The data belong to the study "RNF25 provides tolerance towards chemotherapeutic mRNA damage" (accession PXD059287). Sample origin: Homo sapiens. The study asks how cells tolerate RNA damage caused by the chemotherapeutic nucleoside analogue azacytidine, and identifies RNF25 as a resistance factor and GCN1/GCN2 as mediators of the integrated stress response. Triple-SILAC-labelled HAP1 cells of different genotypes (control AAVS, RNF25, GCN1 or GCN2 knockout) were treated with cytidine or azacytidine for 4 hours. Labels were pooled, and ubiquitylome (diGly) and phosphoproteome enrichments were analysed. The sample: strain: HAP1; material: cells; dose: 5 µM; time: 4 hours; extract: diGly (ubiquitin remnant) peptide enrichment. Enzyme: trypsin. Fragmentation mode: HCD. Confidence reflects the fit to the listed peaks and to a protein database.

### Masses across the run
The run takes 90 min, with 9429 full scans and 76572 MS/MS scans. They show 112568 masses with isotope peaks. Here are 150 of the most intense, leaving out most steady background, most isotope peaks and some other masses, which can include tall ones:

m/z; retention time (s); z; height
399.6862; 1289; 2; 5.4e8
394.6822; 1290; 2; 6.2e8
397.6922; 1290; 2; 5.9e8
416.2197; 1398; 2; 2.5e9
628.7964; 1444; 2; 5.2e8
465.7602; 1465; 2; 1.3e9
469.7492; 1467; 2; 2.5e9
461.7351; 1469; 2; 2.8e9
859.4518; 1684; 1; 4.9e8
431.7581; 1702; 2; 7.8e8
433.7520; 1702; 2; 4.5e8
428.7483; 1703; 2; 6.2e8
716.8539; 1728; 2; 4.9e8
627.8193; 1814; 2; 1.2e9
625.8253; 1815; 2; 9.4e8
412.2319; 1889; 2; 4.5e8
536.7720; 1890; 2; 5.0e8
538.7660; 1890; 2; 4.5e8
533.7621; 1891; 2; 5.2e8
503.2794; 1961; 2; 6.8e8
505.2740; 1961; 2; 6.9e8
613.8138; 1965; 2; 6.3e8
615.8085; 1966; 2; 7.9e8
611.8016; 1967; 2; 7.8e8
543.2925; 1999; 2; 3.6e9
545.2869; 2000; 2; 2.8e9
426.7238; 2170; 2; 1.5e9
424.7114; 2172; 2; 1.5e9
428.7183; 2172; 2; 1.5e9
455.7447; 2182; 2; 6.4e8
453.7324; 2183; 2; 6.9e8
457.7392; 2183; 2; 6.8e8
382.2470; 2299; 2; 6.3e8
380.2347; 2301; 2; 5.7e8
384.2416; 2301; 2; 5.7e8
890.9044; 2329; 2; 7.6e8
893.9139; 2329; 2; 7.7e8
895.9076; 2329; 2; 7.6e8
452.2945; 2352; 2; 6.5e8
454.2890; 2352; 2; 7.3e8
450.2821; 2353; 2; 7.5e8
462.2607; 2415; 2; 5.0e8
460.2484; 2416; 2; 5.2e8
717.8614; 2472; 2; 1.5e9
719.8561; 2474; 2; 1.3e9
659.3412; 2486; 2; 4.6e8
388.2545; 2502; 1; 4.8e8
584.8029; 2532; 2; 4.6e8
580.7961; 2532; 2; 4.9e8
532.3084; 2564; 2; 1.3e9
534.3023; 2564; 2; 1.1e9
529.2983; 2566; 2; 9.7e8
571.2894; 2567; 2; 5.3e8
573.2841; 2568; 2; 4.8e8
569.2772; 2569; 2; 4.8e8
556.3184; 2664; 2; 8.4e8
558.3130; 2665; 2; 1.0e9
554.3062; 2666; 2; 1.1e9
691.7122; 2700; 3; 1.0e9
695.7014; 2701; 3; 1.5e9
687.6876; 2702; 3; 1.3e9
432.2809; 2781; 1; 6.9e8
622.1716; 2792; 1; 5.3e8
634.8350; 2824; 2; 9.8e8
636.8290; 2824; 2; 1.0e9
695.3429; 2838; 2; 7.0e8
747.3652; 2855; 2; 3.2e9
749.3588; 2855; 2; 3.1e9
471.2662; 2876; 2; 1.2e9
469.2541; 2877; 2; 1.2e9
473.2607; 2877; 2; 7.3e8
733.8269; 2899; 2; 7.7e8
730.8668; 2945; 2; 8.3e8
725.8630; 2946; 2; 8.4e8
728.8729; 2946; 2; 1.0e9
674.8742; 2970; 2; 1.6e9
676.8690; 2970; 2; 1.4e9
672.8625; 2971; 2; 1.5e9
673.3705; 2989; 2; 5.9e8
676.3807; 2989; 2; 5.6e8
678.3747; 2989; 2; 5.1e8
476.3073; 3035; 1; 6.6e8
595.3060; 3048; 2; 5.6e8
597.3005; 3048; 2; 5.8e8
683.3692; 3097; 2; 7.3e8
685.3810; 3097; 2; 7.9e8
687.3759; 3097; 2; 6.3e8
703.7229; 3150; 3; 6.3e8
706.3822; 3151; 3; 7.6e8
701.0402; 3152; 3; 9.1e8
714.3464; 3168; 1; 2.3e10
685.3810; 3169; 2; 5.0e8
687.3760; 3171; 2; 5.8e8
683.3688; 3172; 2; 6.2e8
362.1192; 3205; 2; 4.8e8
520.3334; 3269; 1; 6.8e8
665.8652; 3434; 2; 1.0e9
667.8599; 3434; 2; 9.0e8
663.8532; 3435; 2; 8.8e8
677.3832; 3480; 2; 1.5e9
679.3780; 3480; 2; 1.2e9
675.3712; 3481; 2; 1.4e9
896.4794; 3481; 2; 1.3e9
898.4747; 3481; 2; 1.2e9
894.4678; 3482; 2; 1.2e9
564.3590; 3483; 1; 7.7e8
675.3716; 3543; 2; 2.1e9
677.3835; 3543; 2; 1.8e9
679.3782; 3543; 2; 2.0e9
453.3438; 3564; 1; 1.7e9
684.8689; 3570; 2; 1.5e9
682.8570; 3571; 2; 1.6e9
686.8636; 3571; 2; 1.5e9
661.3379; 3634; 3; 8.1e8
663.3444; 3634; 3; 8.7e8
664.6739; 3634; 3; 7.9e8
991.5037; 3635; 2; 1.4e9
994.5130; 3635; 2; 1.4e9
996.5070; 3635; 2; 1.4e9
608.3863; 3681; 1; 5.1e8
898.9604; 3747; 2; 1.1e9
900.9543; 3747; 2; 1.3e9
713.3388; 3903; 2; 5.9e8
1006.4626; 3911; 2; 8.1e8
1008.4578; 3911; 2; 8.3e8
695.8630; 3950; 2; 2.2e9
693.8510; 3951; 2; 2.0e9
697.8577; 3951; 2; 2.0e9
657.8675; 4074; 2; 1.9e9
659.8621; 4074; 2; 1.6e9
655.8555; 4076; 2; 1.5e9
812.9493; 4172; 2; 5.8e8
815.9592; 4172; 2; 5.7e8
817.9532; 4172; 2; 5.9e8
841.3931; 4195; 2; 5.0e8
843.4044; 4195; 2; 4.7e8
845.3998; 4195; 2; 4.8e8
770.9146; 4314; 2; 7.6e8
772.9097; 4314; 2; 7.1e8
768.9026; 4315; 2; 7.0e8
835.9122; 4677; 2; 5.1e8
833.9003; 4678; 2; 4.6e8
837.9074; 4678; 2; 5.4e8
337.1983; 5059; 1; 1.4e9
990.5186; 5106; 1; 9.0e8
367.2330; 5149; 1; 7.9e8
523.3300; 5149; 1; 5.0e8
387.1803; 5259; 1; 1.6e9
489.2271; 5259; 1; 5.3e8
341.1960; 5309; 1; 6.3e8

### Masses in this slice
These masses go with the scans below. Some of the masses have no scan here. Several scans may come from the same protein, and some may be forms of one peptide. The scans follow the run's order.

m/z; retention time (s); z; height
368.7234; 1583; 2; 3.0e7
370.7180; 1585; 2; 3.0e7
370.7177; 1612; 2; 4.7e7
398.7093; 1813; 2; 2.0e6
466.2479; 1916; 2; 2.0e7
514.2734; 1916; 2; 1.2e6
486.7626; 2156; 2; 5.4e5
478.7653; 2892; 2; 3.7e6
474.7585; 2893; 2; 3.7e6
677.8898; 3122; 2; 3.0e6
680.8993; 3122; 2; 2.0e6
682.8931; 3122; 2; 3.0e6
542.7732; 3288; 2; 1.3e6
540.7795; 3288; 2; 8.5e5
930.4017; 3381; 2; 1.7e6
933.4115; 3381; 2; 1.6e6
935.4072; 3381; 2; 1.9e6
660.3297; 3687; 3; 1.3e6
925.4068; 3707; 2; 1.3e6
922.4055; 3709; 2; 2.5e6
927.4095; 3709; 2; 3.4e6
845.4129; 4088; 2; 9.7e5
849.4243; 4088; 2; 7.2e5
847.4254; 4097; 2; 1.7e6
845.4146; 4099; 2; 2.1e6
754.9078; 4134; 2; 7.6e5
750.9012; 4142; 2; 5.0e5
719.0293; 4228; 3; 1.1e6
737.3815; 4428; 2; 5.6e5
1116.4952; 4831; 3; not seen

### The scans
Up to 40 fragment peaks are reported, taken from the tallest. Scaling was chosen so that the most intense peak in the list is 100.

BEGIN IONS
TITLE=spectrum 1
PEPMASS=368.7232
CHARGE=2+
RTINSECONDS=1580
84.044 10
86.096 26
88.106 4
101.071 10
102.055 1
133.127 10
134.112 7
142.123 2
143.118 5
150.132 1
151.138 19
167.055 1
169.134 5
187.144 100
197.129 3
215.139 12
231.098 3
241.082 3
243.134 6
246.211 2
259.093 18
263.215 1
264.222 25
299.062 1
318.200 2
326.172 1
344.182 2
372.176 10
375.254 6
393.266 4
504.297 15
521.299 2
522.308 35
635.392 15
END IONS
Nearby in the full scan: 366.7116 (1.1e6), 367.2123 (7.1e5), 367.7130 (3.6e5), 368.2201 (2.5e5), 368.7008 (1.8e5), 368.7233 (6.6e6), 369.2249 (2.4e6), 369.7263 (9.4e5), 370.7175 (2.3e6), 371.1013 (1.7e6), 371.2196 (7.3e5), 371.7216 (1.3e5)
Suggested sequence: no reliable match

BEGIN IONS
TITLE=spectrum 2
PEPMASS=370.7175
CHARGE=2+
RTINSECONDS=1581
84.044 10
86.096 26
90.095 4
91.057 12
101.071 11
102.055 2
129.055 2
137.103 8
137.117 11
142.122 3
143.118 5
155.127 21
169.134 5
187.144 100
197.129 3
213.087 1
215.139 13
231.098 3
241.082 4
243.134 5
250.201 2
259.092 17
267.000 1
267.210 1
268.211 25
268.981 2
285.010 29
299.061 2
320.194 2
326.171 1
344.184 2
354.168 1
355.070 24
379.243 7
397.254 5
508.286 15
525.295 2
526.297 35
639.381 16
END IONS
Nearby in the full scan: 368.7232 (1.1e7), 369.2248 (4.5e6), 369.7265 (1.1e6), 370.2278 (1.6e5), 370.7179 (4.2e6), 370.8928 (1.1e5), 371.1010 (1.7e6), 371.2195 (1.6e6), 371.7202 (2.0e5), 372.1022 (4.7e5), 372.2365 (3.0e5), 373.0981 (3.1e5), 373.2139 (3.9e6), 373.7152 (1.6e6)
Suggested sequence: none found

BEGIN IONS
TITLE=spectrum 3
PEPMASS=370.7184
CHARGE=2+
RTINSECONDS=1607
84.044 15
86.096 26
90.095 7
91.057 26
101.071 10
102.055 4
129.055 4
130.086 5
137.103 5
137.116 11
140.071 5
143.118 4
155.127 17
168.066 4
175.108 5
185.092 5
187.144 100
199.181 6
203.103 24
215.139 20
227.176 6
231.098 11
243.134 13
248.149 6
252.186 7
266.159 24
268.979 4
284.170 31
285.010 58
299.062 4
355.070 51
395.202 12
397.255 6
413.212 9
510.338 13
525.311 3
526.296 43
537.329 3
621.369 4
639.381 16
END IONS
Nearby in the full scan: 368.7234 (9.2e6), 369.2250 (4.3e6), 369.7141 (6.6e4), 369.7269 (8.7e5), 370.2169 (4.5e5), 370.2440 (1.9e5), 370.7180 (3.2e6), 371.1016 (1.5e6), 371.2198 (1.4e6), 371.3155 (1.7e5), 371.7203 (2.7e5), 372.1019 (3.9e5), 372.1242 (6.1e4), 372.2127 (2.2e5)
Suggested sequence: unassigned

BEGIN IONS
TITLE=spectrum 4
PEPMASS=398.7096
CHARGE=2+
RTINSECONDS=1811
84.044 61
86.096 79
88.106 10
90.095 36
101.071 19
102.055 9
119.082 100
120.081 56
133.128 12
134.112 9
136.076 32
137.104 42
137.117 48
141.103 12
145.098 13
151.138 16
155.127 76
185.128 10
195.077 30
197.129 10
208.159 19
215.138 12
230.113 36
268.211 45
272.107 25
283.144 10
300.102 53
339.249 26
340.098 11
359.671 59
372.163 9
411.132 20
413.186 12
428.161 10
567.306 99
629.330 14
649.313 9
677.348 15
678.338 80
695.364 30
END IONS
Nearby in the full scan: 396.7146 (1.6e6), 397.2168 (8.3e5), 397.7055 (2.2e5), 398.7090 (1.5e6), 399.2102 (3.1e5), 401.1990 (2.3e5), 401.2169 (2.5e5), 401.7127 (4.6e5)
Suggested sequence: AC[+125.0477]GATLK[+8.0142]
Confidence: low, 60%
Could also be: none close
Source protein: Akirin-2 (AKIRIN2, Q53H80) (or a close relative), if the peptide is right
Peak annotations: 86.096 imm(L/I) | 137.117 y1-H2O | 155.127 y1 | 230.113 internal GAT | 268.211 y2 | 272.107 a2 | 300.102 b2 | 428.161 b4

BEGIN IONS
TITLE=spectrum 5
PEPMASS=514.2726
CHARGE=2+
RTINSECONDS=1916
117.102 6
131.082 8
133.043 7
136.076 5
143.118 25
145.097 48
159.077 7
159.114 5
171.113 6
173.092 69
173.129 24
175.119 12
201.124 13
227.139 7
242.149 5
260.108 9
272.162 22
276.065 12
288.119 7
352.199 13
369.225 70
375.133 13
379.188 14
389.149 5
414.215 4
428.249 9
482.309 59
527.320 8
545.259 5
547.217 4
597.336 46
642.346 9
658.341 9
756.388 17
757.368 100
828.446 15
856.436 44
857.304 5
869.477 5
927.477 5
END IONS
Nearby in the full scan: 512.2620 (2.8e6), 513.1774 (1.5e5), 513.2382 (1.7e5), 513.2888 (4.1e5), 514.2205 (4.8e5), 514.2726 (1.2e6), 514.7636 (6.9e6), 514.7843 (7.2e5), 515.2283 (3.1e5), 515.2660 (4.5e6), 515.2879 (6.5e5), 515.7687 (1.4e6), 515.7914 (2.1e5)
Suggested sequence: SALNDVTAAR(+10.01)
Confidence: medium, 80%
Could also be: none close
Source protein: Tetratricopeptide repeat protein 4 (TTC4, O95801), if the peptide is right
Peak annotations: 131.082 a2 | 159.077 b2 | 272.162 b3 | 428.249 y4 | 527.320 y5 | 642.346 y6 | 756.388 y7 | 869.477 y8

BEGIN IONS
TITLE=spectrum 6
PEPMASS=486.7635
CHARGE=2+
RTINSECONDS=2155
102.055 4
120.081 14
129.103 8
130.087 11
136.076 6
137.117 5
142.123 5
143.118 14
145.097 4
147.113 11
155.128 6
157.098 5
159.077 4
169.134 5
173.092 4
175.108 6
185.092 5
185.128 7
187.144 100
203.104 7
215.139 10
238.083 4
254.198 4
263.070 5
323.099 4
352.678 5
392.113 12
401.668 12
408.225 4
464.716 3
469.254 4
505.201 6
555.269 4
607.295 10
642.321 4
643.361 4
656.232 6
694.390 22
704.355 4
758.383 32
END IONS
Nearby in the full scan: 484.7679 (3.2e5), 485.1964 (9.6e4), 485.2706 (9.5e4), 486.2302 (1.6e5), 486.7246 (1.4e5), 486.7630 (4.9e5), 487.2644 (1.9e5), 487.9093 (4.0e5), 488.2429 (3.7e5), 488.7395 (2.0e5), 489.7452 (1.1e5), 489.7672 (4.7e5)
Suggested sequence: TIDM(+15.99)ELVK(+8.01)
Confidence: high, 98%
Could also be: none close
Source protein: Transforming growth factor beta-1 proprotein (TGFB1, P01137)
Peak annotations: 102.055 imm(E) | 137.117 y1-H2O | 155.128 y1 | 187.144 a2 | 215.139 b2 | 254.198 y2 | 263.070 internal DM(+15.99) | 392.113 internal DM(+15.99)E | 505.201 internal IDM(+15.99)E | 643.361 y5 | 694.390 y6-CH4SO | 758.383 y6

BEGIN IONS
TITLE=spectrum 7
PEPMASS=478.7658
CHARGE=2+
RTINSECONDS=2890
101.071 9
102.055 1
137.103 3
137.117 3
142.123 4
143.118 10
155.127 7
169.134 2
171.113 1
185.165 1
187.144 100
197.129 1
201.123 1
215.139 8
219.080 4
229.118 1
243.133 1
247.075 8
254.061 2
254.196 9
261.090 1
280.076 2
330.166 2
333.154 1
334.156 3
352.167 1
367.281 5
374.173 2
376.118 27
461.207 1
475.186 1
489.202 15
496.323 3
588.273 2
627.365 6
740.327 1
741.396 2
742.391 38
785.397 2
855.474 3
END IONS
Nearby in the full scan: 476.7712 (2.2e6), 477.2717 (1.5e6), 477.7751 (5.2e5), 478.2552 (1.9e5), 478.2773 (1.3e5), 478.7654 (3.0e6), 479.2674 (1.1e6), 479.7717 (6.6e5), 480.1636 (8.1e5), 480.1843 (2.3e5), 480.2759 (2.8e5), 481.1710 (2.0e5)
Relative to scan 6, this peptide measures about 16.00 Da lighter. The peaks in common include scan 6's b2, y1 and y2. Shifted by that mass: that scan's y5 to 627.365, y6 to 742.391.
Suggested sequence: TIDMELVK(+8.01)
Confidence: high, 99%
Could also be: none close
Source protein: Transforming growth factor beta-1 proprotein (TGFB1, P01137)
Peak annotations: 102.055 imm(E) | 137.117 y1-H2O | 155.127 y1 | 187.144 a2 | 197.129 b2-H2O | 201.123 internal ID-CO | 215.139 b2 | 219.080 internal DM-CO | 229.118 internal ID | 243.133 internal EL | 247.075 internal DM | 254.196 y2 | 261.090 internal ME | 330.166 b3 | 367.281 y3 | 374.173 internal MEL | 376.118 internal DME | 461.207 b4 | 489.202 internal IDME | 496.323 y4 | 627.365 y5 | 742.391 y6 | 855.474 y7

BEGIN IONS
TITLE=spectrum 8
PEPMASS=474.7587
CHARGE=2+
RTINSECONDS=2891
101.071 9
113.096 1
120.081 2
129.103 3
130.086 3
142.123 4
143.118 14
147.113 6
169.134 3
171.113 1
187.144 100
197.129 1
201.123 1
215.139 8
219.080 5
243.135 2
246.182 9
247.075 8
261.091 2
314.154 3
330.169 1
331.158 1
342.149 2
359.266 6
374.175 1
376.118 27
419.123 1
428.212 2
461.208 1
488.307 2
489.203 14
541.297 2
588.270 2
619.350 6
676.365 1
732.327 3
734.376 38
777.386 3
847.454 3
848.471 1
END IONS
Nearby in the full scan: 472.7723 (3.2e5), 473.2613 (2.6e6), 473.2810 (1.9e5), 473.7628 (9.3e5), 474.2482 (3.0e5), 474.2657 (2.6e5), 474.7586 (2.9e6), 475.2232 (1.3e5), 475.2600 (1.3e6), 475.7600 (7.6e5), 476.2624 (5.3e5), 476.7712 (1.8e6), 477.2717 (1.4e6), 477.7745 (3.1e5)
Relative to scan 7, this peptide measures about 8.01 Da lighter. Recurring here: that scan's b2, b3 and b4. Shifted by that mass: scan 7's y1 to 147.113, y2 to 246.182, y3 to 359.266, y4 to 488.307, y5 to 619.350.
Suggested sequence: TIDMELVK
Confidence: high, 99%
Could also be: none close
Source protein: Transforming growth factor beta-1 proprotein (TGFB1, P01137)
Peak annotations: 129.103 y1-H2O | 130.086 y1-NH3 | 147.113 y1 | 187.144 a2 | 197.129 b2-H2O | 215.139 b2 | 219.080 internal DM-CO | 243.135 internal EL | 246.182 y2 | 247.075 internal DM | 261.091 internal ME | 330.169 b3 | 359.266 y3 | 374.175 internal MEL | 376.118 internal DME | 461.208 b4 | 488.307 y4 | 489.203 internal IDME | 619.350 y5 | 734.376 y6 | 847.454 y7

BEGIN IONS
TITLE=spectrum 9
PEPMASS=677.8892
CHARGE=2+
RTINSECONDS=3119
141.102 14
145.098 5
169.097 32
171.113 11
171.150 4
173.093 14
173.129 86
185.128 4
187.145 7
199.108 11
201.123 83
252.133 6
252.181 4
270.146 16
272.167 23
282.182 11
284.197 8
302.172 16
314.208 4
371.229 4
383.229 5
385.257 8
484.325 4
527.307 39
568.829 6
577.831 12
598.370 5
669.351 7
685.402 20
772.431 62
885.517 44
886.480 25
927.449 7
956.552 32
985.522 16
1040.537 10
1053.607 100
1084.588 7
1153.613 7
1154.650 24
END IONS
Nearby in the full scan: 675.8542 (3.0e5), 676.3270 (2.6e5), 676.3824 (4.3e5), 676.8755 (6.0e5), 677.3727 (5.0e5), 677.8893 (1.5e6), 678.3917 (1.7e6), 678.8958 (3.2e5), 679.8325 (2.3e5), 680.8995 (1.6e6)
Suggested sequence: TVTPALSSNVLPR
Confidence: high, 99%
Could also be: none close
Source protein: Endoplasmic reticulum junction formation protein lunapark (LNPK, Q9C0E8)
Peak annotations: 141.102 internal PA-CO | 169.097 internal PA | 171.113 internal TP-CO | 173.129 a2 | 185.128 internal AL | 199.108 internal TP | 201.123 b2 | 252.133 internal TPA-H2O | 270.146 internal TPA | 282.182 internal PAL | 302.172 b3 | 383.229 internal TPAL | 385.257 y3 | 484.325 y4 | 527.307 y10++ | 568.829 y11-H2O++ | 577.831 y11++ | 598.370 y5 | 685.402 y6 | 772.431 y7 | 885.517 y8 | 956.552 y9 | 1053.607 y10 | 1154.650 y11

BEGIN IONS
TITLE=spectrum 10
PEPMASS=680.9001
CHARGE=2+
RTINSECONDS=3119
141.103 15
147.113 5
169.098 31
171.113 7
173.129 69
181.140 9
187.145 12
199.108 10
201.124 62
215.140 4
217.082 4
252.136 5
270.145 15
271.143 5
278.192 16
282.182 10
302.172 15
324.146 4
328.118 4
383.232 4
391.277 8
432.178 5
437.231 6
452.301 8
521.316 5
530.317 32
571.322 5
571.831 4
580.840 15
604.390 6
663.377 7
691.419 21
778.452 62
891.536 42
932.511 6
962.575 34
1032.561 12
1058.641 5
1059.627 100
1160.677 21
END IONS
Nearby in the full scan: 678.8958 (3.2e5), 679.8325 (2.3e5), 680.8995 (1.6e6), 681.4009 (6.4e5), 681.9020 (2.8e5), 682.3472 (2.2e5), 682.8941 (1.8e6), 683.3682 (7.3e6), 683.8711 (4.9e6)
Against scan 9, this peptide measures about 6.02 Da heavier. The peaks in common include that scan's b2 and b3. Moved by the same mass: scan 9's y3 to 391.277, y5 to 604.390, y6 to 691.419, y7 to 778.452, y8 to 891.536.
Suggested sequence: TVTPALSSNVLPR(+6.02)
Confidence: high, 99%
Could also be: none close
Source protein: Endoplasmic reticulum junction formation protein lunapark (LNPK, Q9C0E8)
Peak annotations: 141.103 internal PA-CO | 169.098 internal PA | 171.113 internal TP-CO | 173.129 a2 | 181.140 y1 | 199.108 internal TP | 201.124 b2 | 252.136 internal TPA-H2O | 270.145 internal TPA | 278.192 y2 | 282.182 internal PAL | 302.172 b3 | 383.232 internal TPAL | 391.277 y3 | 521.316 y10-H2O++ | 530.317 y10++ | 571.831 y11-H2O++ | 580.840 y11++ | 604.390 y5 | 691.419 y6 | 778.452 y7 | 891.536 y8 | 962.575 y9 | 1059.627 y10 | 1160.677 y11

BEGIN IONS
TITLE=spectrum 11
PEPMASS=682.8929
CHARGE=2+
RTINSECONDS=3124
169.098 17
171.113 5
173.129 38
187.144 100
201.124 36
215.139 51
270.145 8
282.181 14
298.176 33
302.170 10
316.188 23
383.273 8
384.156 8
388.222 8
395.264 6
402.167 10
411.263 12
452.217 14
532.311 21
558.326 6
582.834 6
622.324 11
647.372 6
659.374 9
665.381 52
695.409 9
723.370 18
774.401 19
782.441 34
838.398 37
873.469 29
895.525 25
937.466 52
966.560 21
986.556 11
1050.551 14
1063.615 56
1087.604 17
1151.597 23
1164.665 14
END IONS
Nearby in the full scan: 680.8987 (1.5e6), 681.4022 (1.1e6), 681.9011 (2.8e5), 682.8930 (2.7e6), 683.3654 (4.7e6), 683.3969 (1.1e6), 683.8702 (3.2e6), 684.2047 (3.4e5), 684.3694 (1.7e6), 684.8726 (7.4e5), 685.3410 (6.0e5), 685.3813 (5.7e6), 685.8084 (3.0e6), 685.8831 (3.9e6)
Compared with scan 9, the neutral mass is about 10.01 Da heavier. The peaks in common include that scan's b2 and b3. Moved by the same mass: scan 9's y3 to 395.264, y6 to 695.409, y7 to 782.441, y8 to 895.525, y9 to 966.560.
Suggested sequence: TVTPALSSNVLPR(+10.01)
Confidence: high, 99%
Could also be: none close
Source protein: Endoplasmic reticulum junction formation protein lunapark (LNPK, Q9C0E8)
Peak annotations: 173.129 a2 | 201.124 b2 | 270.145 internal TPA | 282.181 y2 | 298.176 internal VTP | 302.170 b3 | 395.264 y3 | 532.311 y10++ | 582.834 y11++ | 695.409 y6 | 782.441 y7 | 895.525 y8 | 966.560 y9 | 1063.615 y10 | 1164.665 y11

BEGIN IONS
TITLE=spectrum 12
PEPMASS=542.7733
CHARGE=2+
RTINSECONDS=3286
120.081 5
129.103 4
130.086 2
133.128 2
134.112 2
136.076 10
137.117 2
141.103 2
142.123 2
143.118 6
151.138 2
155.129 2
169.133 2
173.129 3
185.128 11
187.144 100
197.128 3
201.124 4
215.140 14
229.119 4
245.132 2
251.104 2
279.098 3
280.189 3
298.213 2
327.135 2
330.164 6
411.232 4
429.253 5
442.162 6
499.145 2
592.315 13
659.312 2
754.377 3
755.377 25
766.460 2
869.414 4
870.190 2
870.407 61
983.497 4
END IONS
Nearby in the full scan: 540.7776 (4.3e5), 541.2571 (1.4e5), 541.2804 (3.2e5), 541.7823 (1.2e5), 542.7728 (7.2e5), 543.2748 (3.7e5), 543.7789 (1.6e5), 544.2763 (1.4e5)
Suggested sequence: TLDYYMLR(+10.01)
Confidence: high, 99%
Could also be: none close
Source protein: Talin-2 (TLN2, Q9Y4G6)
Peak annotations: 136.076 imm(Y) | 185.128 y1 | 187.144 a2 | 197.128 b2-H2O | 201.124 internal LD-CO | 215.140 b2 | 229.119 internal LD | 245.132 internal ML | 251.104 internal DY-CO | 279.098 internal DY | 298.213 y2 | 327.135 internal YY | 330.164 b3 | 429.253 y3 | 442.162 internal DYY | 592.315 y4 | 755.377 y5 | 870.407 y6 | 983.497 y7

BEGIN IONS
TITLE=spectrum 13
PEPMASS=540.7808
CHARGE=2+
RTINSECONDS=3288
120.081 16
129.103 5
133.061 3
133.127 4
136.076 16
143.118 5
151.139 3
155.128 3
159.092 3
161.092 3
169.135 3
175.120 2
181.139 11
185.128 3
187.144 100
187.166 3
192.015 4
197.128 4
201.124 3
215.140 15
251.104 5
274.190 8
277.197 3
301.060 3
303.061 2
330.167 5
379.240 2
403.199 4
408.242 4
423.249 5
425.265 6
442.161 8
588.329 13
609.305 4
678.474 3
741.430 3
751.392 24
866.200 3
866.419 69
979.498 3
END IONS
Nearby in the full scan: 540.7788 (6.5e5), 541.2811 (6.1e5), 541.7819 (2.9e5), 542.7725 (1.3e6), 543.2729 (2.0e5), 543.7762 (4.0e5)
Relative to scan 12, the neutral mass is about 3.98 Da lighter. Shared peaks include scan 12's b2 and b3. Shifted by that mass: scan 12's y1 to 181.139, y3 to 425.265, y4 to 588.329, y5 to 751.392, y6 to 866.419.
Suggested sequence: TLDYYMLR(+6.02)
Confidence: high, 99%
Could also be: none close
Source protein: Talin-2 (TLN2, Q9Y4G6)
Peak annotations: 136.076 imm(Y) | 181.139 y1 | 187.144 a2 | 197.128 b2-H2O | 215.140 b2 | 277.197 y2-NH3 | 330.167 b3 | 408.242 y3-NH3 | 425.265 y3 | 442.161 internal DYY | 588.329 y4 | 751.392 y5 | 866.419 y6 | 979.498 y7

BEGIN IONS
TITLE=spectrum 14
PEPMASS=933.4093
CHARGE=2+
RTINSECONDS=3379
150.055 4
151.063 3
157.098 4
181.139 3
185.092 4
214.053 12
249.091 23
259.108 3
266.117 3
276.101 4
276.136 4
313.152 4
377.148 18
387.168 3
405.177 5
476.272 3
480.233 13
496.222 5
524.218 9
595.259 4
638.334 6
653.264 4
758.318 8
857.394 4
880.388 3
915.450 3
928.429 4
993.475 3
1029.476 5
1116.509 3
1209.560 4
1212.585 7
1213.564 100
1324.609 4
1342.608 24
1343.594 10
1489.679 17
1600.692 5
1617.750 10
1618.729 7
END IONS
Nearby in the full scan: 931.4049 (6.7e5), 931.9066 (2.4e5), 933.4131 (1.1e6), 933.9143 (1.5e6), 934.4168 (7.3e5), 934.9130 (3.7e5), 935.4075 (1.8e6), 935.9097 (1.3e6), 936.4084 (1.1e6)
Suggested sequence: TM[+15.9949]QFEPSTAVYDAC[+125.0477]R[+6.0201]
Confidence: fairly high, 90%
Could also be: none close
Source protein: Talin-2 (TLN2, Q9Y4G6)
Peak annotations: 181.139 y1 | 185.092 b2-CH4SO | 249.091 b2 | 276.101 internal M[+15.9949]Q | 276.136 internal QF | 313.152 b3-CH4SO | 377.148 b3 | 387.168 internal QFE-H2O | 405.177 internal QFE | 480.233 y3 | 496.222 a4 | 524.218 b4 | 595.259 y4 | 653.264 b5 | 758.318 y5 | 857.394 y6 | 928.429 y7 | 1029.476 y8 | 1116.509 y9 | 1213.564 y10 | 1342.608 y11 | 1489.679 y12

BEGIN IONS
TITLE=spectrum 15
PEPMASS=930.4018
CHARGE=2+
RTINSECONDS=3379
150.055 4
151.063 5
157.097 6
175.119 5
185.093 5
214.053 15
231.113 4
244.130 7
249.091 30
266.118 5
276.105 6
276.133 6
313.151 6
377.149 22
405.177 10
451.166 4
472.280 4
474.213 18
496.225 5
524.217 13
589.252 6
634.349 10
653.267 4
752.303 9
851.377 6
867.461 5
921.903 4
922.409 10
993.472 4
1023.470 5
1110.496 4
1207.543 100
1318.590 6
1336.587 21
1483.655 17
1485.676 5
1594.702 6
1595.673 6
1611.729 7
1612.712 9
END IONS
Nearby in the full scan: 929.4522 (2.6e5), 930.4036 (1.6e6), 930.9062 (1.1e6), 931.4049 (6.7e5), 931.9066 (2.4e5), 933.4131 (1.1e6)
Against scan 14, this peptide measures about 6.02 Da lighter. Recurring here: scan 14's b2, b3, b4 and b5. Shifted by that mass: scan 14's y1 to 175.119, y3 to 474.213, y5 to 752.303, y6 to 851.377, y7 to 922.409.
Suggested sequence: TM[+15.9949]QFEPSTAVYDAC[+125.0477]R
Confidence: fairly high, 90%
Could also be: none close
Source protein: Talin-2 (TLN2, Q9Y4G6)
Peak annotations: 175.119 y1 | 185.093 b2-CH4SO | 249.091 b2 | 276.133 internal QF | 313.151 b3-CH4SO | 377.149 b3 | 405.177 internal QFE | 474.213 y3 | 496.225 a4 | 524.217 b4 | 653.267 b5 | 752.303 y5 | 851.377 y6 | 922.409 y7 | 1023.470 y8 | 1110.496 y9 | 1207.543 y10 | 1318.590 y11-H2O | 1336.587 y11 | 1483.655 y12 | 1594.702 y13-NH3 | 1611.729 y13

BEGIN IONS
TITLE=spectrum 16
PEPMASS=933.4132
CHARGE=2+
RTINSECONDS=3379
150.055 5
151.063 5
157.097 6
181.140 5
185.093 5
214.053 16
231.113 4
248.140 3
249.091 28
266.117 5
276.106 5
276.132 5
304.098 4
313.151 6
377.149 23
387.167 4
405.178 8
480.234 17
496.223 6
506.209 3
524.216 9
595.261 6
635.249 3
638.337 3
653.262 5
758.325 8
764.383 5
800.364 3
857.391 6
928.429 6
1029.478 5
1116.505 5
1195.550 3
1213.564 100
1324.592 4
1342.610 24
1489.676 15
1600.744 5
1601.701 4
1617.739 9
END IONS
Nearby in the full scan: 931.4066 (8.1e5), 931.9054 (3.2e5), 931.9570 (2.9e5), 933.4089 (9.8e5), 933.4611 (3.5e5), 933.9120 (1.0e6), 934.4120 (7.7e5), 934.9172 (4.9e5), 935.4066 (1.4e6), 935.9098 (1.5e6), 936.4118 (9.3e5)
The same precursor as scan 14 and at about the same time. The peaks in common include scan 14's y5, y6, y7, y8, y9, y10, y11 and y12.
Suggested sequence: TM[+15.9949]QFEPSTAVYDAC[+125.0477]R[+6.0201]
Confidence: fairly high, 90%
Could also be: none close
Source protein: Talin-2 (TLN2, Q9Y4G6)
Peak annotations: 181.140 y1 | 185.093 b2-CH4SO | 249.091 b2 | 313.151 b3-CH4SO | 377.149 b3 | 387.167 internal QFE-H2O | 405.178 internal QFE | 480.234 y3 | 496.223 a4 | 506.209 b4-H2O | 524.216 b4 | 595.261 y4 | 635.249 b5-H2O | 653.262 b5 | 758.325 y5 | 800.364 y13-H2O++ | 857.391 y6 | 928.429 y7 | 1029.478 y8 | 1116.505 y9 | 1195.550 y10-H2O | 1213.564 y10 | 1324.592 y11-H2O | 1342.610 y11 | 1489.676 y12 | 1617.739 y13

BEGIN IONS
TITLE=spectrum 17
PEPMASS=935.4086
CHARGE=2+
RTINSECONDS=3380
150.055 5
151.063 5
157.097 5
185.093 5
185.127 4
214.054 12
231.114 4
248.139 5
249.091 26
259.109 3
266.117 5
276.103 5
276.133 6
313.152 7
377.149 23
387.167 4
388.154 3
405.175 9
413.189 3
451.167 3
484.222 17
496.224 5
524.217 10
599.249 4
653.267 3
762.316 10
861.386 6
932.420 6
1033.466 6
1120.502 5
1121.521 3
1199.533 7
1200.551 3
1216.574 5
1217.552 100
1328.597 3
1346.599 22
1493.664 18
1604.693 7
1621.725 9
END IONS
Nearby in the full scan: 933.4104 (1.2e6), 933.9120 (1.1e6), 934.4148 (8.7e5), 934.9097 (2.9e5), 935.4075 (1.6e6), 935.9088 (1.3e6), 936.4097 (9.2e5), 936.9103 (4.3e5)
Compared with scan 15, this peptide measures about 10.01 Da heavier. The peaks in common include scan 15's b2, b3, b4 and b5. Shifted by that mass: that scan's y1 to 185.127, y3 to 484.222, y5 to 762.316, y6 to 861.386, y7 to 932.420.
Suggested sequence: TM[+15.9949]QFEPSTAVYDAC[+125.0477]R[+10.0083]
Confidence: fairly high, 90%
Could also be: none close
Source protein: Talin-2 (TLN2, Q9Y4G6)
Peak annotations: 185.093 b2-CH4SO | 185.127 y1 | 248.139 internal QF-CO | 249.091 b2 | 276.103 internal M[+15.9949]Q | 276.133 internal QF | 313.152 b3-CH4SO | 377.149 b3 | 387.167 internal QFE-H2O | 405.175 internal QFE | 413.189 y2 | 484.222 y3 | 496.224 a4 | 524.217 b4 | 599.249 y4 | 653.267 b5 | 762.316 y5 | 861.386 y6 | 932.420 y7 | 1033.466 y8 | 1120.502 y9 | 1199.533 y10-H2O | 1217.552 y10 | 1328.597 y11-H2O | 1346.599 y11 | 1493.664 y12 | 1604.693 y13-NH3 | 1621.725 y13

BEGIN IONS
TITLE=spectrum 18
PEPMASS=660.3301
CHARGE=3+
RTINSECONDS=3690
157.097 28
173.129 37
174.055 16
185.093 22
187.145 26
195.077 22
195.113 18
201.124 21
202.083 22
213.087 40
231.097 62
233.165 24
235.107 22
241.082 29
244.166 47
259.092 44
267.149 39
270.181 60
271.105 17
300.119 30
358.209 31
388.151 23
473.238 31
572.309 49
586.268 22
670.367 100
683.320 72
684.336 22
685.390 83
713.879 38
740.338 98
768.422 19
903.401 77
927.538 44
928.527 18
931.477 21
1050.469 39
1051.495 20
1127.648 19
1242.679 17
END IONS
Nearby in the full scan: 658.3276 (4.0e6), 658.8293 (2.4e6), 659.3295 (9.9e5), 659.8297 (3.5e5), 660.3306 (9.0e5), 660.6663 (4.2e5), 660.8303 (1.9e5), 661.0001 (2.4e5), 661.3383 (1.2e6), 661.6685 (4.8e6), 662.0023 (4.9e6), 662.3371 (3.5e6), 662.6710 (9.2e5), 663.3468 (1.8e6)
Suggested sequence: EEFFSPDSLK(+114.04)IVDNPK
Confidence: high, 99%
Could also be: none close
Source protein: Zinc finger and BTB domain-containing protein 5 (ZBTB5, O15062)
Peak annotations: 157.097 internal SP-CO | 173.129 internal SL-CO | 185.093 internal SP | 201.124 internal SL | 213.087 internal PD | 231.097 a2 | 235.107 internal FS | 241.082 b2-H2O | 244.166 y2 | 259.092 b2 | 300.119 internal SPD | 358.209 y3 | 388.151 b3-H2O | 473.238 y4 | 572.309 y5 | 670.367 y11++ | 685.390 y6 | 713.879 y12++ | 927.538 y7 | 1127.648 y9 | 1242.679 y10

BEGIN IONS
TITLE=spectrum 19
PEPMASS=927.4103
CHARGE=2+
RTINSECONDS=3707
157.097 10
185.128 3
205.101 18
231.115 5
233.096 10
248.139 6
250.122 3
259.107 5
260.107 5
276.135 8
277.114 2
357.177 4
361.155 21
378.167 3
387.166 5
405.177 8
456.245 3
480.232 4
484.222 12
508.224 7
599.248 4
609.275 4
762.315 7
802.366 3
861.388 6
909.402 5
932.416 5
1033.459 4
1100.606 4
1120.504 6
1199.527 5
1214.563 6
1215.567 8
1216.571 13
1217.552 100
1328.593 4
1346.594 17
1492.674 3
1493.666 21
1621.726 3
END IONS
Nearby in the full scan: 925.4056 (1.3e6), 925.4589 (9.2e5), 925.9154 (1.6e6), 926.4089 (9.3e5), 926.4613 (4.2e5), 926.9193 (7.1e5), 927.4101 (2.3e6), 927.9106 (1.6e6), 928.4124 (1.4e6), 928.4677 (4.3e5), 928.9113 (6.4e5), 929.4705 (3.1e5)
Compared with scan 17, this peptide measures about 16.00 Da lighter. Recurring here: scan 17's y6, y7, y8, y9, y10, y11, y12 and y13. Shifted by that mass: scan 17's b2 to 233.096, b3 to 361.155, b4 to 508.224.
Suggested sequence: TMQFEPSTAVYDAC[+125.0477]R[+10.0083]
Confidence: fairly high, 90%
Could also be: none close
Source protein: Talin-2 (TLN2, Q9Y4G6)
Peak annotations: 185.128 y1 | 205.101 a2 | 233.096 b2 | 248.139 internal QF-CO | 260.107 internal MQ | 276.135 internal QF | 357.177 internal PSTA | 361.155 b3 | 378.167 internal VYD | 387.166 internal QFE-H2O | 405.177 internal QFE | 456.245 internal PSTAV | 480.232 a4 | 484.222 y3 | 508.224 b4 | 599.248 y4 | 609.275 y10++ | 762.315 y5 | 802.366 y13-H2O++ | 861.388 y6 | 932.416 y7 | 1033.459 y8 | 1120.504 y9 | 1217.552 y10 | 1328.593 y11-H2O | 1346.594 y11 | 1493.666 y12 | 1621.726 y13

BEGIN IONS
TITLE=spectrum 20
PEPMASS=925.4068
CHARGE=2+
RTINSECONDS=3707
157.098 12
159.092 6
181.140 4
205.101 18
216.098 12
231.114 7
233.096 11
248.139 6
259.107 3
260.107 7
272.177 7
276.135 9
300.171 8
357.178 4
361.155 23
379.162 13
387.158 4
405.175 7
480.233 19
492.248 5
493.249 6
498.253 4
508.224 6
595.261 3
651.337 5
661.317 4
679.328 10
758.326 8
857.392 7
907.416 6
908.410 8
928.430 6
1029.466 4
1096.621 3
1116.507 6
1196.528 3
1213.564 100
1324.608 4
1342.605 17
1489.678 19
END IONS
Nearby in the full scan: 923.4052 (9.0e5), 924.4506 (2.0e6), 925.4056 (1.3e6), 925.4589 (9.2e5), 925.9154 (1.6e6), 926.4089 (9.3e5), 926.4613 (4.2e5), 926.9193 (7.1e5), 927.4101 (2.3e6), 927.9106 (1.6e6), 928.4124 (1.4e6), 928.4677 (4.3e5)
Against scan 14, the neutral mass is about 16.01 Da lighter. The peaks in common include scan 14's y4, y5, y6, y7, y9, y10, y11 and y12. Shifted by that mass: that scan's b4 to 508.224.
Suggested sequence: TMQFEPSTAVYDAC[+125.0477]R[+6.0201]
Confidence: fairly high, 90%
Could also be: none close
Source protein: Talin-2 (TLN2, Q9Y4G6)
Peak annotations: 181.140 y1 | 205.101 a2 | 233.096 b2 | 248.139 internal QF-CO | 260.107 internal MQ | 276.135 internal QF | 357.178 internal PSTA | 361.155 b3 | 405.175 internal QFE | 480.233 y3 | 508.224 b4 | 595.261 y4 | 758.326 y5 | 857.392 y6 | 928.430 y7 | 1116.507 y9 | 1196.528 y10-NH3 | 1213.564 y10 | 1342.605 y11 | 1489.678 y12

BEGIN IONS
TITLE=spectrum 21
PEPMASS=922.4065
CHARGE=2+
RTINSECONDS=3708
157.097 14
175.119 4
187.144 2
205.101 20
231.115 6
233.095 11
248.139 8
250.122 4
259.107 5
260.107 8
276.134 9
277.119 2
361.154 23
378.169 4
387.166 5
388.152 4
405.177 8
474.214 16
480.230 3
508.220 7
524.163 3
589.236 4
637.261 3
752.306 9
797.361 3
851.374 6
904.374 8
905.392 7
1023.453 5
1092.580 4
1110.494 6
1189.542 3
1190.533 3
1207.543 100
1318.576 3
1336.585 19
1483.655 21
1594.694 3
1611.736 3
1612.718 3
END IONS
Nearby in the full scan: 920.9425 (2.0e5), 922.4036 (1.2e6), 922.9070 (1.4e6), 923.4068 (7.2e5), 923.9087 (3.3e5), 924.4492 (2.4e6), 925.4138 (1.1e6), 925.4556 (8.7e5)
Against scan 20, this peptide measures about 6.00 Da lighter. Recurring here: scan 20's b2, b3 and b4. Shifted by that mass: scan 20's y6 to 851.374, y9 to 1110.494, y10 to 1207.543, y11 to 1336.585, y12 to 1483.655.
Suggested sequence: TMQFEPSTAVYDAC[+125.0477]R
Confidence: fairly high, 90%
Could also be: none close
Source protein: Talin-2 (TLN2, Q9Y4G6)
Peak annotations: 175.119 y1 | 205.101 a2 | 233.095 b2 | 248.139 internal QF-CO | 259.107 internal FE-H2O | 260.107 internal MQ | 276.134 internal QF | 277.119 internal FE | 361.154 b3 | 378.169 internal VYD | 387.166 internal QFE-H2O | 405.177 internal QFE | 474.214 y3 | 480.230 a4 | 508.220 b4 | 589.236 y4 | 637.261 b5 | 752.306 y5 | 797.361 y13-H2O++ | 851.374 y6 | 905.392 y7-NH3 | 1023.453 y8 | 1110.494 y9 | 1189.542 y10-H2O | 1207.543 y10 | 1318.576 y11-H2O | 1336.585 y11 | 1483.655 y12 | 1594.694 y13-NH3

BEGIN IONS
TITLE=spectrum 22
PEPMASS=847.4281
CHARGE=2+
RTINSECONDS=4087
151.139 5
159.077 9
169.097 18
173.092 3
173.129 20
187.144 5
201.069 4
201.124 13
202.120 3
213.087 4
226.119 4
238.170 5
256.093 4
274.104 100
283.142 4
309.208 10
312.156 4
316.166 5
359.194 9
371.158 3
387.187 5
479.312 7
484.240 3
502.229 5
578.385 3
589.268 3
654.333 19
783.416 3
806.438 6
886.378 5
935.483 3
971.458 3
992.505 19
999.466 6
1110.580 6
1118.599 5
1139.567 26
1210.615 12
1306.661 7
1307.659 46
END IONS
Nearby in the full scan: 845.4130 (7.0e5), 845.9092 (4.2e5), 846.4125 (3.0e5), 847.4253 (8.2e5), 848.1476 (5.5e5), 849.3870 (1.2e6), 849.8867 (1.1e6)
Suggested sequence: TGDLPAFGEC[+125.0477]VGIASK[+4.0251]
Confidence: fairly high, 90%
Could also be: none close
Source protein: Talin-2 (TLN2, Q9Y4G6)
Peak annotations: 151.139 y1 | 159.077 b2 | 169.097 internal PA | 238.170 y2 | 256.093 b3-H2O | 274.104 b3 | 309.208 y3 | 316.166 internal PAF | 359.194 a4 | 387.187 b4 | 479.312 y5 | 484.240 b5 | 502.229 internal PAFGE | 578.385 y6 | 654.333 y12++ | 806.438 y7 | 935.483 y8 | 992.505 y9 | 1139.567 y10 | 1210.615 y11 | 1307.659 y12

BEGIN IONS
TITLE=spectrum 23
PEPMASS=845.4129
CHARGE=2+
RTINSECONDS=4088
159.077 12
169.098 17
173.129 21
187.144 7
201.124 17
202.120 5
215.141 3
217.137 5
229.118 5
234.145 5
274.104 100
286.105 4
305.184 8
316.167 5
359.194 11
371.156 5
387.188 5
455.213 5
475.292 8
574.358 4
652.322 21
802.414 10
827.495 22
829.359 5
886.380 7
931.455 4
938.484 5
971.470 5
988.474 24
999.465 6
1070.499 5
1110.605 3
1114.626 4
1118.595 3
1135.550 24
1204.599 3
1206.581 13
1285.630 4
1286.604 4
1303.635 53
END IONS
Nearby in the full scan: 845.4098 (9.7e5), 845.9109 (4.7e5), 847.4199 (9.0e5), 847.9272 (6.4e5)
Compared with scan 22, this peptide measures about 4.03 Da lighter. Recurring here: that scan's b2, b3 and b4. Moved by the same mass: scan 22's y2 to 234.145, y3 to 305.184, y5 to 475.292, y6 to 574.358, y7 to 802.414.
Suggested sequence: TGDLPAFGEC[+125.0477]VGIASK
Confidence: fairly high, 90%
Could also be: none close
Source protein: Talin-2 (TLN2, Q9Y4G6)
Peak annotations: 159.077 b2 | 169.098 internal PA | 201.124 internal DL-CO | 229.118 internal DL | 234.145 y2 | 274.104 b3 | 305.184 y3 | 316.167 internal PAF | 359.194 a4 | 387.188 b4 | 475.292 y5 | 574.358 y6 | 652.322 y12++ | 802.414 y7 | 931.455 y8 | 988.474 y9 | 1135.550 y10 | 1206.581 y11 | 1285.630 y12-H2O | 1286.604 y12-NH3 | 1303.635 y12

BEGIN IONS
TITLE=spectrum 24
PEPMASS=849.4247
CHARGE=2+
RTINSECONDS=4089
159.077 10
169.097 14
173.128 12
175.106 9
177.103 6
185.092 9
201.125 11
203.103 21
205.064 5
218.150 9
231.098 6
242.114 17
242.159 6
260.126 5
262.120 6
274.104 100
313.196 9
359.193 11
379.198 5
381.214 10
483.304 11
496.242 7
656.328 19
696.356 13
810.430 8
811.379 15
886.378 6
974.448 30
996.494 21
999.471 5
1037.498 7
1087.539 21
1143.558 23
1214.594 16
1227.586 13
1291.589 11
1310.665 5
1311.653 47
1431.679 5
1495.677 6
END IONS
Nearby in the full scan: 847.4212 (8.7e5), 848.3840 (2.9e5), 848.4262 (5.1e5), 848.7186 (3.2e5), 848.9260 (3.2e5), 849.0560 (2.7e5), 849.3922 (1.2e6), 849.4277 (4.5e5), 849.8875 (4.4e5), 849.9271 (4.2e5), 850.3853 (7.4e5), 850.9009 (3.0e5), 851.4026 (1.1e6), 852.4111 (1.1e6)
Compared with scan 23, this peptide measures about 8.02 Da heavier. Recurring here: that scan's b2 and b3. Shifted by that mass: scan 23's y5 to 483.304, y7 to 810.430, y9 to 996.494, y10 to 1143.558, y11 to 1214.594.
Suggested sequence: TGDLPAFGEC[+125.0477]VGIASK[+8.0142]
Confidence: fairly high, 90%
Could also be: none close
Source protein: Talin-2 (TLN2, Q9Y4G6)
Peak annotations: 159.077 b2 | 169.097 internal PA | 242.159 y2 | 274.104 b3 | 313.196 y3 | 483.304 y5 | 656.328 y12++ | 810.430 y7 | 996.494 y9 | 1143.558 y10 | 1214.594 y11 | 1311.653 y12

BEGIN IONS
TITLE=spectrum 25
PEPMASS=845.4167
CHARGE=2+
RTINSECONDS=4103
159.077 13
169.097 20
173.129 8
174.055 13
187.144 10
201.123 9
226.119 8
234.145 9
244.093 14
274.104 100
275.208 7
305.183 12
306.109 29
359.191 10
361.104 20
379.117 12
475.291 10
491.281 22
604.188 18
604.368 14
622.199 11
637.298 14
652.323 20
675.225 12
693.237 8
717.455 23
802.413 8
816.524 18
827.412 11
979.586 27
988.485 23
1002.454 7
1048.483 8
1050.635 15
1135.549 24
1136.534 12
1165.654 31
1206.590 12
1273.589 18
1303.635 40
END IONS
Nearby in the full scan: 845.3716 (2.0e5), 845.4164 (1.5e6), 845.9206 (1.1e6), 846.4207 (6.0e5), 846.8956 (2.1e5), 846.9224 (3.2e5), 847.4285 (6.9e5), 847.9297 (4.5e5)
Same precursor as scan 23 and at about the same time. The peaks in common include scan 23's y3, y5, y7, y9, y10, y11, y12 and y12++.
Suggested sequence: TGDLPAFGEC[+125.0477]VGIASK
Confidence: fairly high, 90%
Could also be: none close
Source protein: Talin-2 (TLN2, Q9Y4G6)
Peak annotations: 159.077 b2 | 234.145 y2 | 274.104 b3 | 305.183 y3 | 475.291 y5 | 652.323 y12++ | 802.413 y7 | 988.485 y9 | 1135.549 y10 | 1206.590 y11 | 1303.635 y12

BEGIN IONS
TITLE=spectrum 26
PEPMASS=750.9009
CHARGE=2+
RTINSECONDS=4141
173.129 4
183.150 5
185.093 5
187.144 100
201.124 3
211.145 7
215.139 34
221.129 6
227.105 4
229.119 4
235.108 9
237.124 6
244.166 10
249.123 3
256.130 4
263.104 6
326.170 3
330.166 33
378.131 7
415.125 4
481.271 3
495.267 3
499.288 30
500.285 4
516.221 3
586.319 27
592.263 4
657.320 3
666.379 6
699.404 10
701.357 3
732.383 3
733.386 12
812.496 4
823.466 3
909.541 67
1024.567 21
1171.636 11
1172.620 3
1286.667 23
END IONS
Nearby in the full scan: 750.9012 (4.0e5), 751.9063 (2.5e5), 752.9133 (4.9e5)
Suggested sequence: TLDFDPLLSPASPK
Confidence: high, 99%
Could also be: none close
Source protein: Akirin-2 (AKIRIN2, Q53H80)
Peak annotations: 173.129 internal LS-CO | 183.150 internal PL-CO | 185.093 internal SP | 187.144 a2 | 201.124 internal LS | 211.145 internal PL | 215.139 b2 | 229.119 internal LD | 235.108 internal DF-CO | 244.166 y2 | 256.130 internal SPA | 263.104 internal DF | 326.170 internal DPL | 330.166 b3 | 378.131 internal DFD | 499.288 y5 | 586.319 y6 | 592.263 b5 | 699.404 y7 | 812.496 y8 | 909.541 y9 | 1024.567 y10 | 1171.636 y11 | 1286.667 y12

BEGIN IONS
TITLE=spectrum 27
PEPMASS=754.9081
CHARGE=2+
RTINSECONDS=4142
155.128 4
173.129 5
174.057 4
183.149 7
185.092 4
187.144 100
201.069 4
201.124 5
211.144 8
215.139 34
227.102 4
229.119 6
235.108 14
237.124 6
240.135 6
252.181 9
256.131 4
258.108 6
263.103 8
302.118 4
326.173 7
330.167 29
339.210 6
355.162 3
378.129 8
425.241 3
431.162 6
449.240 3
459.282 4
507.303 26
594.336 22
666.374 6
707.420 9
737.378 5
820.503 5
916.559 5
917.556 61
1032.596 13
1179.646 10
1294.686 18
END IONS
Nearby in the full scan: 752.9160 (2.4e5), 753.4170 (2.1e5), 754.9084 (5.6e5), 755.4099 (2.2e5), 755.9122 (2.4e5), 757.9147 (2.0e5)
Relative to scan 26, the neutral mass is about 8.01 Da heavier. The peaks in common include scan 26's b2 and b3. Shifted by that mass: scan 26's y2 to 252.181, y5 to 507.303, y6 to 594.336, y7 to 707.420, y8 to 820.503.
Suggested sequence: TLDFDPLLSPASPK(+8.01)
Confidence: high, 99%
Could also be: none close
Source protein: Akirin-2 (AKIRIN2, Q53H80)
Peak annotations: 155.128 y1 | 173.129 internal LS-CO | 183.149 internal PL-CO | 185.092 internal SP | 187.144 a2 | 201.124 internal LS | 211.144 internal PL | 215.139 b2 | 229.119 internal LD | 235.108 internal DF-CO | 252.181 y2 | 256.131 internal SPA | 263.103 internal DF | 326.173 internal DPL | 330.167 b3 | 339.210 y3 | 378.129 internal DFD | 459.282 y9++ | 507.303 y5 | 594.336 y6 | 707.420 y7 | 820.503 y8 | 917.556 y9 | 1179.646 y11 | 1294.686 y12

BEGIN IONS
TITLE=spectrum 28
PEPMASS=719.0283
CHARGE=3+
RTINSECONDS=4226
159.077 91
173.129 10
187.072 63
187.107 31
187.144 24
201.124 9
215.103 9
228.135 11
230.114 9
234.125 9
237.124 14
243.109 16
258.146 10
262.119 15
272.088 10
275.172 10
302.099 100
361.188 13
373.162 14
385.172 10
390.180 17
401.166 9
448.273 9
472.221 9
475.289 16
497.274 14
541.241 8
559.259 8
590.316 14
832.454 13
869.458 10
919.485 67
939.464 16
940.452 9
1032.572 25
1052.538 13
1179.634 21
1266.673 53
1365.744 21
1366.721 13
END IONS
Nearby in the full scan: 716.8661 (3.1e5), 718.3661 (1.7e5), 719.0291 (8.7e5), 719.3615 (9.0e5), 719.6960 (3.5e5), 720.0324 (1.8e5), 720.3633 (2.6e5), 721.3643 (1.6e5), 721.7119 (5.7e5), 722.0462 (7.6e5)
Suggested sequence: DADVQNFVSFISK(+114.04)DSIQK
Confidence: high, 99%
Could also be: none close
Source protein: Enoyl-CoA delta isomerase 1, mitochondrial (ECI1, P42126)
Peak annotations: 159.077 a2 | 173.129 internal IS-CO | 187.072 b2 | 187.107 internal VS | 201.124 internal IS | 215.103 internal DV | 228.135 internal VQ | 234.125 internal NF-CO | 243.109 internal QN | 258.146 y2-NH3 | 262.119 internal NF | 275.172 y2 | 302.099 b3 | 361.188 internal NFV | 390.180 internal QNF | 401.166 b4 | 475.289 y4 | 590.316 y5 | 832.454 y6 | 919.485 y7 | 1032.572 y8 | 1179.634 y9 | 1266.673 y10 | 1365.744 y11

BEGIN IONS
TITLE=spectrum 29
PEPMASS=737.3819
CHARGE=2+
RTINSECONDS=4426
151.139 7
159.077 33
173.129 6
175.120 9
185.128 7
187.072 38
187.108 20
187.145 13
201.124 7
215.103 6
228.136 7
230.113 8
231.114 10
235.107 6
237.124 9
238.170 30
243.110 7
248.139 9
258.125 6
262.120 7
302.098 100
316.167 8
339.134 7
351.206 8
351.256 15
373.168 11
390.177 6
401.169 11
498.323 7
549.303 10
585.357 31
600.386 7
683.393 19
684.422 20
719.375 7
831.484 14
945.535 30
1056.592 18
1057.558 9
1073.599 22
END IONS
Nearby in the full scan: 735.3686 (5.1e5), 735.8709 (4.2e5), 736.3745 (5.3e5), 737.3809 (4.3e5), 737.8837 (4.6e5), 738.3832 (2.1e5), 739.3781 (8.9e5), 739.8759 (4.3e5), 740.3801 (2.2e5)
Compared with scan 28, the neutral mass is about 681.31 Da lighter. Shared peaks include that scan's b2, b3 and b4. Moved by the same mass: that scan's y6 to 151.139 (y1 here), y7 to 238.170 (y2 here), y8 to 351.256 (y3 here), y9 to 498.323 (y4 here), y10 to 585.357 (y5 here).
Suggested sequence: DADVQNFVSFISK(+4.03)
Confidence: high, 99%
Could also be: none close
Source protein: Enoyl-CoA delta isomerase 1, mitochondrial (ECI1, P42126)
Peak annotations: 151.139 y1 | 159.077 a2 | 173.129 internal IS-CO | 187.072 b2 | 187.108 internal VS | 201.124 internal IS | 215.103 internal DV | 228.136 internal VQ | 235.107 internal SF | 238.170 y2 | 243.110 internal QN | 262.120 internal NF | 302.098 b3 | 351.256 y3 | 390.177 internal QNF | 401.169 b4 | 498.323 y4 | 585.357 y5 | 684.422 y6 | 831.484 y7 | 945.535 y8 | 1073.599 y9

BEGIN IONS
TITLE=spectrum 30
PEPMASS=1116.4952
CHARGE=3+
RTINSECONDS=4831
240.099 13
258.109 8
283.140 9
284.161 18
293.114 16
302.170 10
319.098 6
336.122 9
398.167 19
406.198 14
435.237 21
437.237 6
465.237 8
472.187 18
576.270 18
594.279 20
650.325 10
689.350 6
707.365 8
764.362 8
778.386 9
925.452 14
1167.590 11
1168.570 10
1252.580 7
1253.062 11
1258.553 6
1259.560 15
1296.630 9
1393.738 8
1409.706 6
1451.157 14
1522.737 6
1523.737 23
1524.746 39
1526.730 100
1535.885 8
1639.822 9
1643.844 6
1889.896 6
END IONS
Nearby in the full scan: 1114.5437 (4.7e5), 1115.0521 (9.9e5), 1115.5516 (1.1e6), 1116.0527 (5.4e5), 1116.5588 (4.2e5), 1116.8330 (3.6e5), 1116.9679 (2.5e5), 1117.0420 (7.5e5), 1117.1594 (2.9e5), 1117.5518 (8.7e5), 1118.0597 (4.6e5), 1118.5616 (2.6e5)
Suggested sequence: (+42.01)-M(+15.99)EQPGQDPTSDDVMDSFLEK(+114.04)FQSQPYR
Confidence: fairly high, 90%
Could also be: none close
Source protein: Tetratricopeptide repeat protein 4 (TTC4, O95801)
Peak annotations: 283.140 internal QPG | 319.098 b2 | 398.167 internal PGQD | 435.237 y3 | 650.325 y5 | 778.386 y6 | 925.452 y7 | 1167.590 y8 | 1252.580 y20++ | 1296.630 y9 | 1409.706 y10 | 1451.157 y24++ | 1643.844 y12 | 1889.896 y14

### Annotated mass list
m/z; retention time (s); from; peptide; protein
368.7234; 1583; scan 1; unknown; -
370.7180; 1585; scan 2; unknown; -
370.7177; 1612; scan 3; unknown; -
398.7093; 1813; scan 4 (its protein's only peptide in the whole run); AC[+125.0477]GATLK[+8.0142] (uncertain); AKIRIN2 (or a close relative), if the peptide is right (rests on one peptide)
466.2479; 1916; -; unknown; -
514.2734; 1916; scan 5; SALNDVTAAR(+10.01) (uncertain); TTC4, if the peptide is right
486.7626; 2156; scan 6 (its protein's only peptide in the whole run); TIDM(+15.99)ELVK(+8.01); TGFB1 (rests on one peptide)
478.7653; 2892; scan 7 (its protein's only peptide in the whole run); TIDMELVK(+8.01); TGFB1 (rests on one peptide)
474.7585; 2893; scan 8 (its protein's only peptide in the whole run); TIDMELVK; TGFB1 (rests on one peptide)
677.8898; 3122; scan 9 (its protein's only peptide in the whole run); TVTPALSSNVLPR; LNPK (rests on one peptide)
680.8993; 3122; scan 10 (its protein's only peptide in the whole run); TVTPALSSNVLPR(+6.02); LNPK (rests on one peptide)
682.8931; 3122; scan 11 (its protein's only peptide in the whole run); TVTPALSSNVLPR(+10.01); LNPK (rests on one peptide)
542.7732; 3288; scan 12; TLDYYMLR(+10.01); TLN2
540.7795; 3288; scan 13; TLDYYMLR(+6.02); TLN2
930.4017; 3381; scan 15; TM[+15.9949]QFEPSTAVYDAC[+125.0477]R; TLN2
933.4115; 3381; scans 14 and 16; TM[+15.9949]QFEPSTAVYDAC[+125.0477]R[+6.0201]; TLN2
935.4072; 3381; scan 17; TM[+15.9949]QFEPSTAVYDAC[+125.0477]R[+10.0083]; TLN2
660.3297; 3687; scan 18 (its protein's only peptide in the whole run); EEFFSPDSLK(+114.04)IVDNPK; ZBTB5 (rests on one peptide)
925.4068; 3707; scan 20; TMQFEPSTAVYDAC[+125.0477]R[+6.0201]; TLN2
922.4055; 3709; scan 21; TMQFEPSTAVYDAC[+125.0477]R; TLN2
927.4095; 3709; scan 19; TMQFEPSTAVYDAC[+125.0477]R[+10.0083]; TLN2
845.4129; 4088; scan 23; TGDLPAFGEC[+125.0477]VGIASK; TLN2
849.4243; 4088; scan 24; TGDLPAFGEC[+125.0477]VGIASK[+8.0142]; TLN2
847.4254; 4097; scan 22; TGDLPAFGEC[+125.0477]VGIASK[+4.0251]; TLN2
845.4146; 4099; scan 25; TGDLPAFGEC[+125.0477]VGIASK; TLN2
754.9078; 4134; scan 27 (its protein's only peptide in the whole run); TLDFDPLLSPASPK(+8.01); AKIRIN2 (rests on one peptide)
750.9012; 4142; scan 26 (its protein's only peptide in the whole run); TLDFDPLLSPASPK; AKIRIN2 (rests on one peptide)
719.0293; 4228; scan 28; DADVQNFVSFISK(+114.04)DSIQK; ECI1
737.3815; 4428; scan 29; DADVQNFVSFISK(+4.03); ECI1
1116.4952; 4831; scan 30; (+42.01)-M(+15.99)EQPGQDPTSDDVMDSFLEK(+114.04)FQSQPYR; TTC4

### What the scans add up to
- Scans 12, 13, 14, 15, 16, 17, 19, 20, 21, 22, 23, 24 and 25: 3 peptides of Talin-2 (TLN2, Q9Y4G6). These scans cover residues 18-32, 69-76 and 1418-1433 of its 2542 residues.
- Scans 28 and 29: 2 peptides of Enoyl-CoA delta isomerase 1, mitochondrial (ECI1, P42126). These scans cover residues 271-288 of its 302 residues.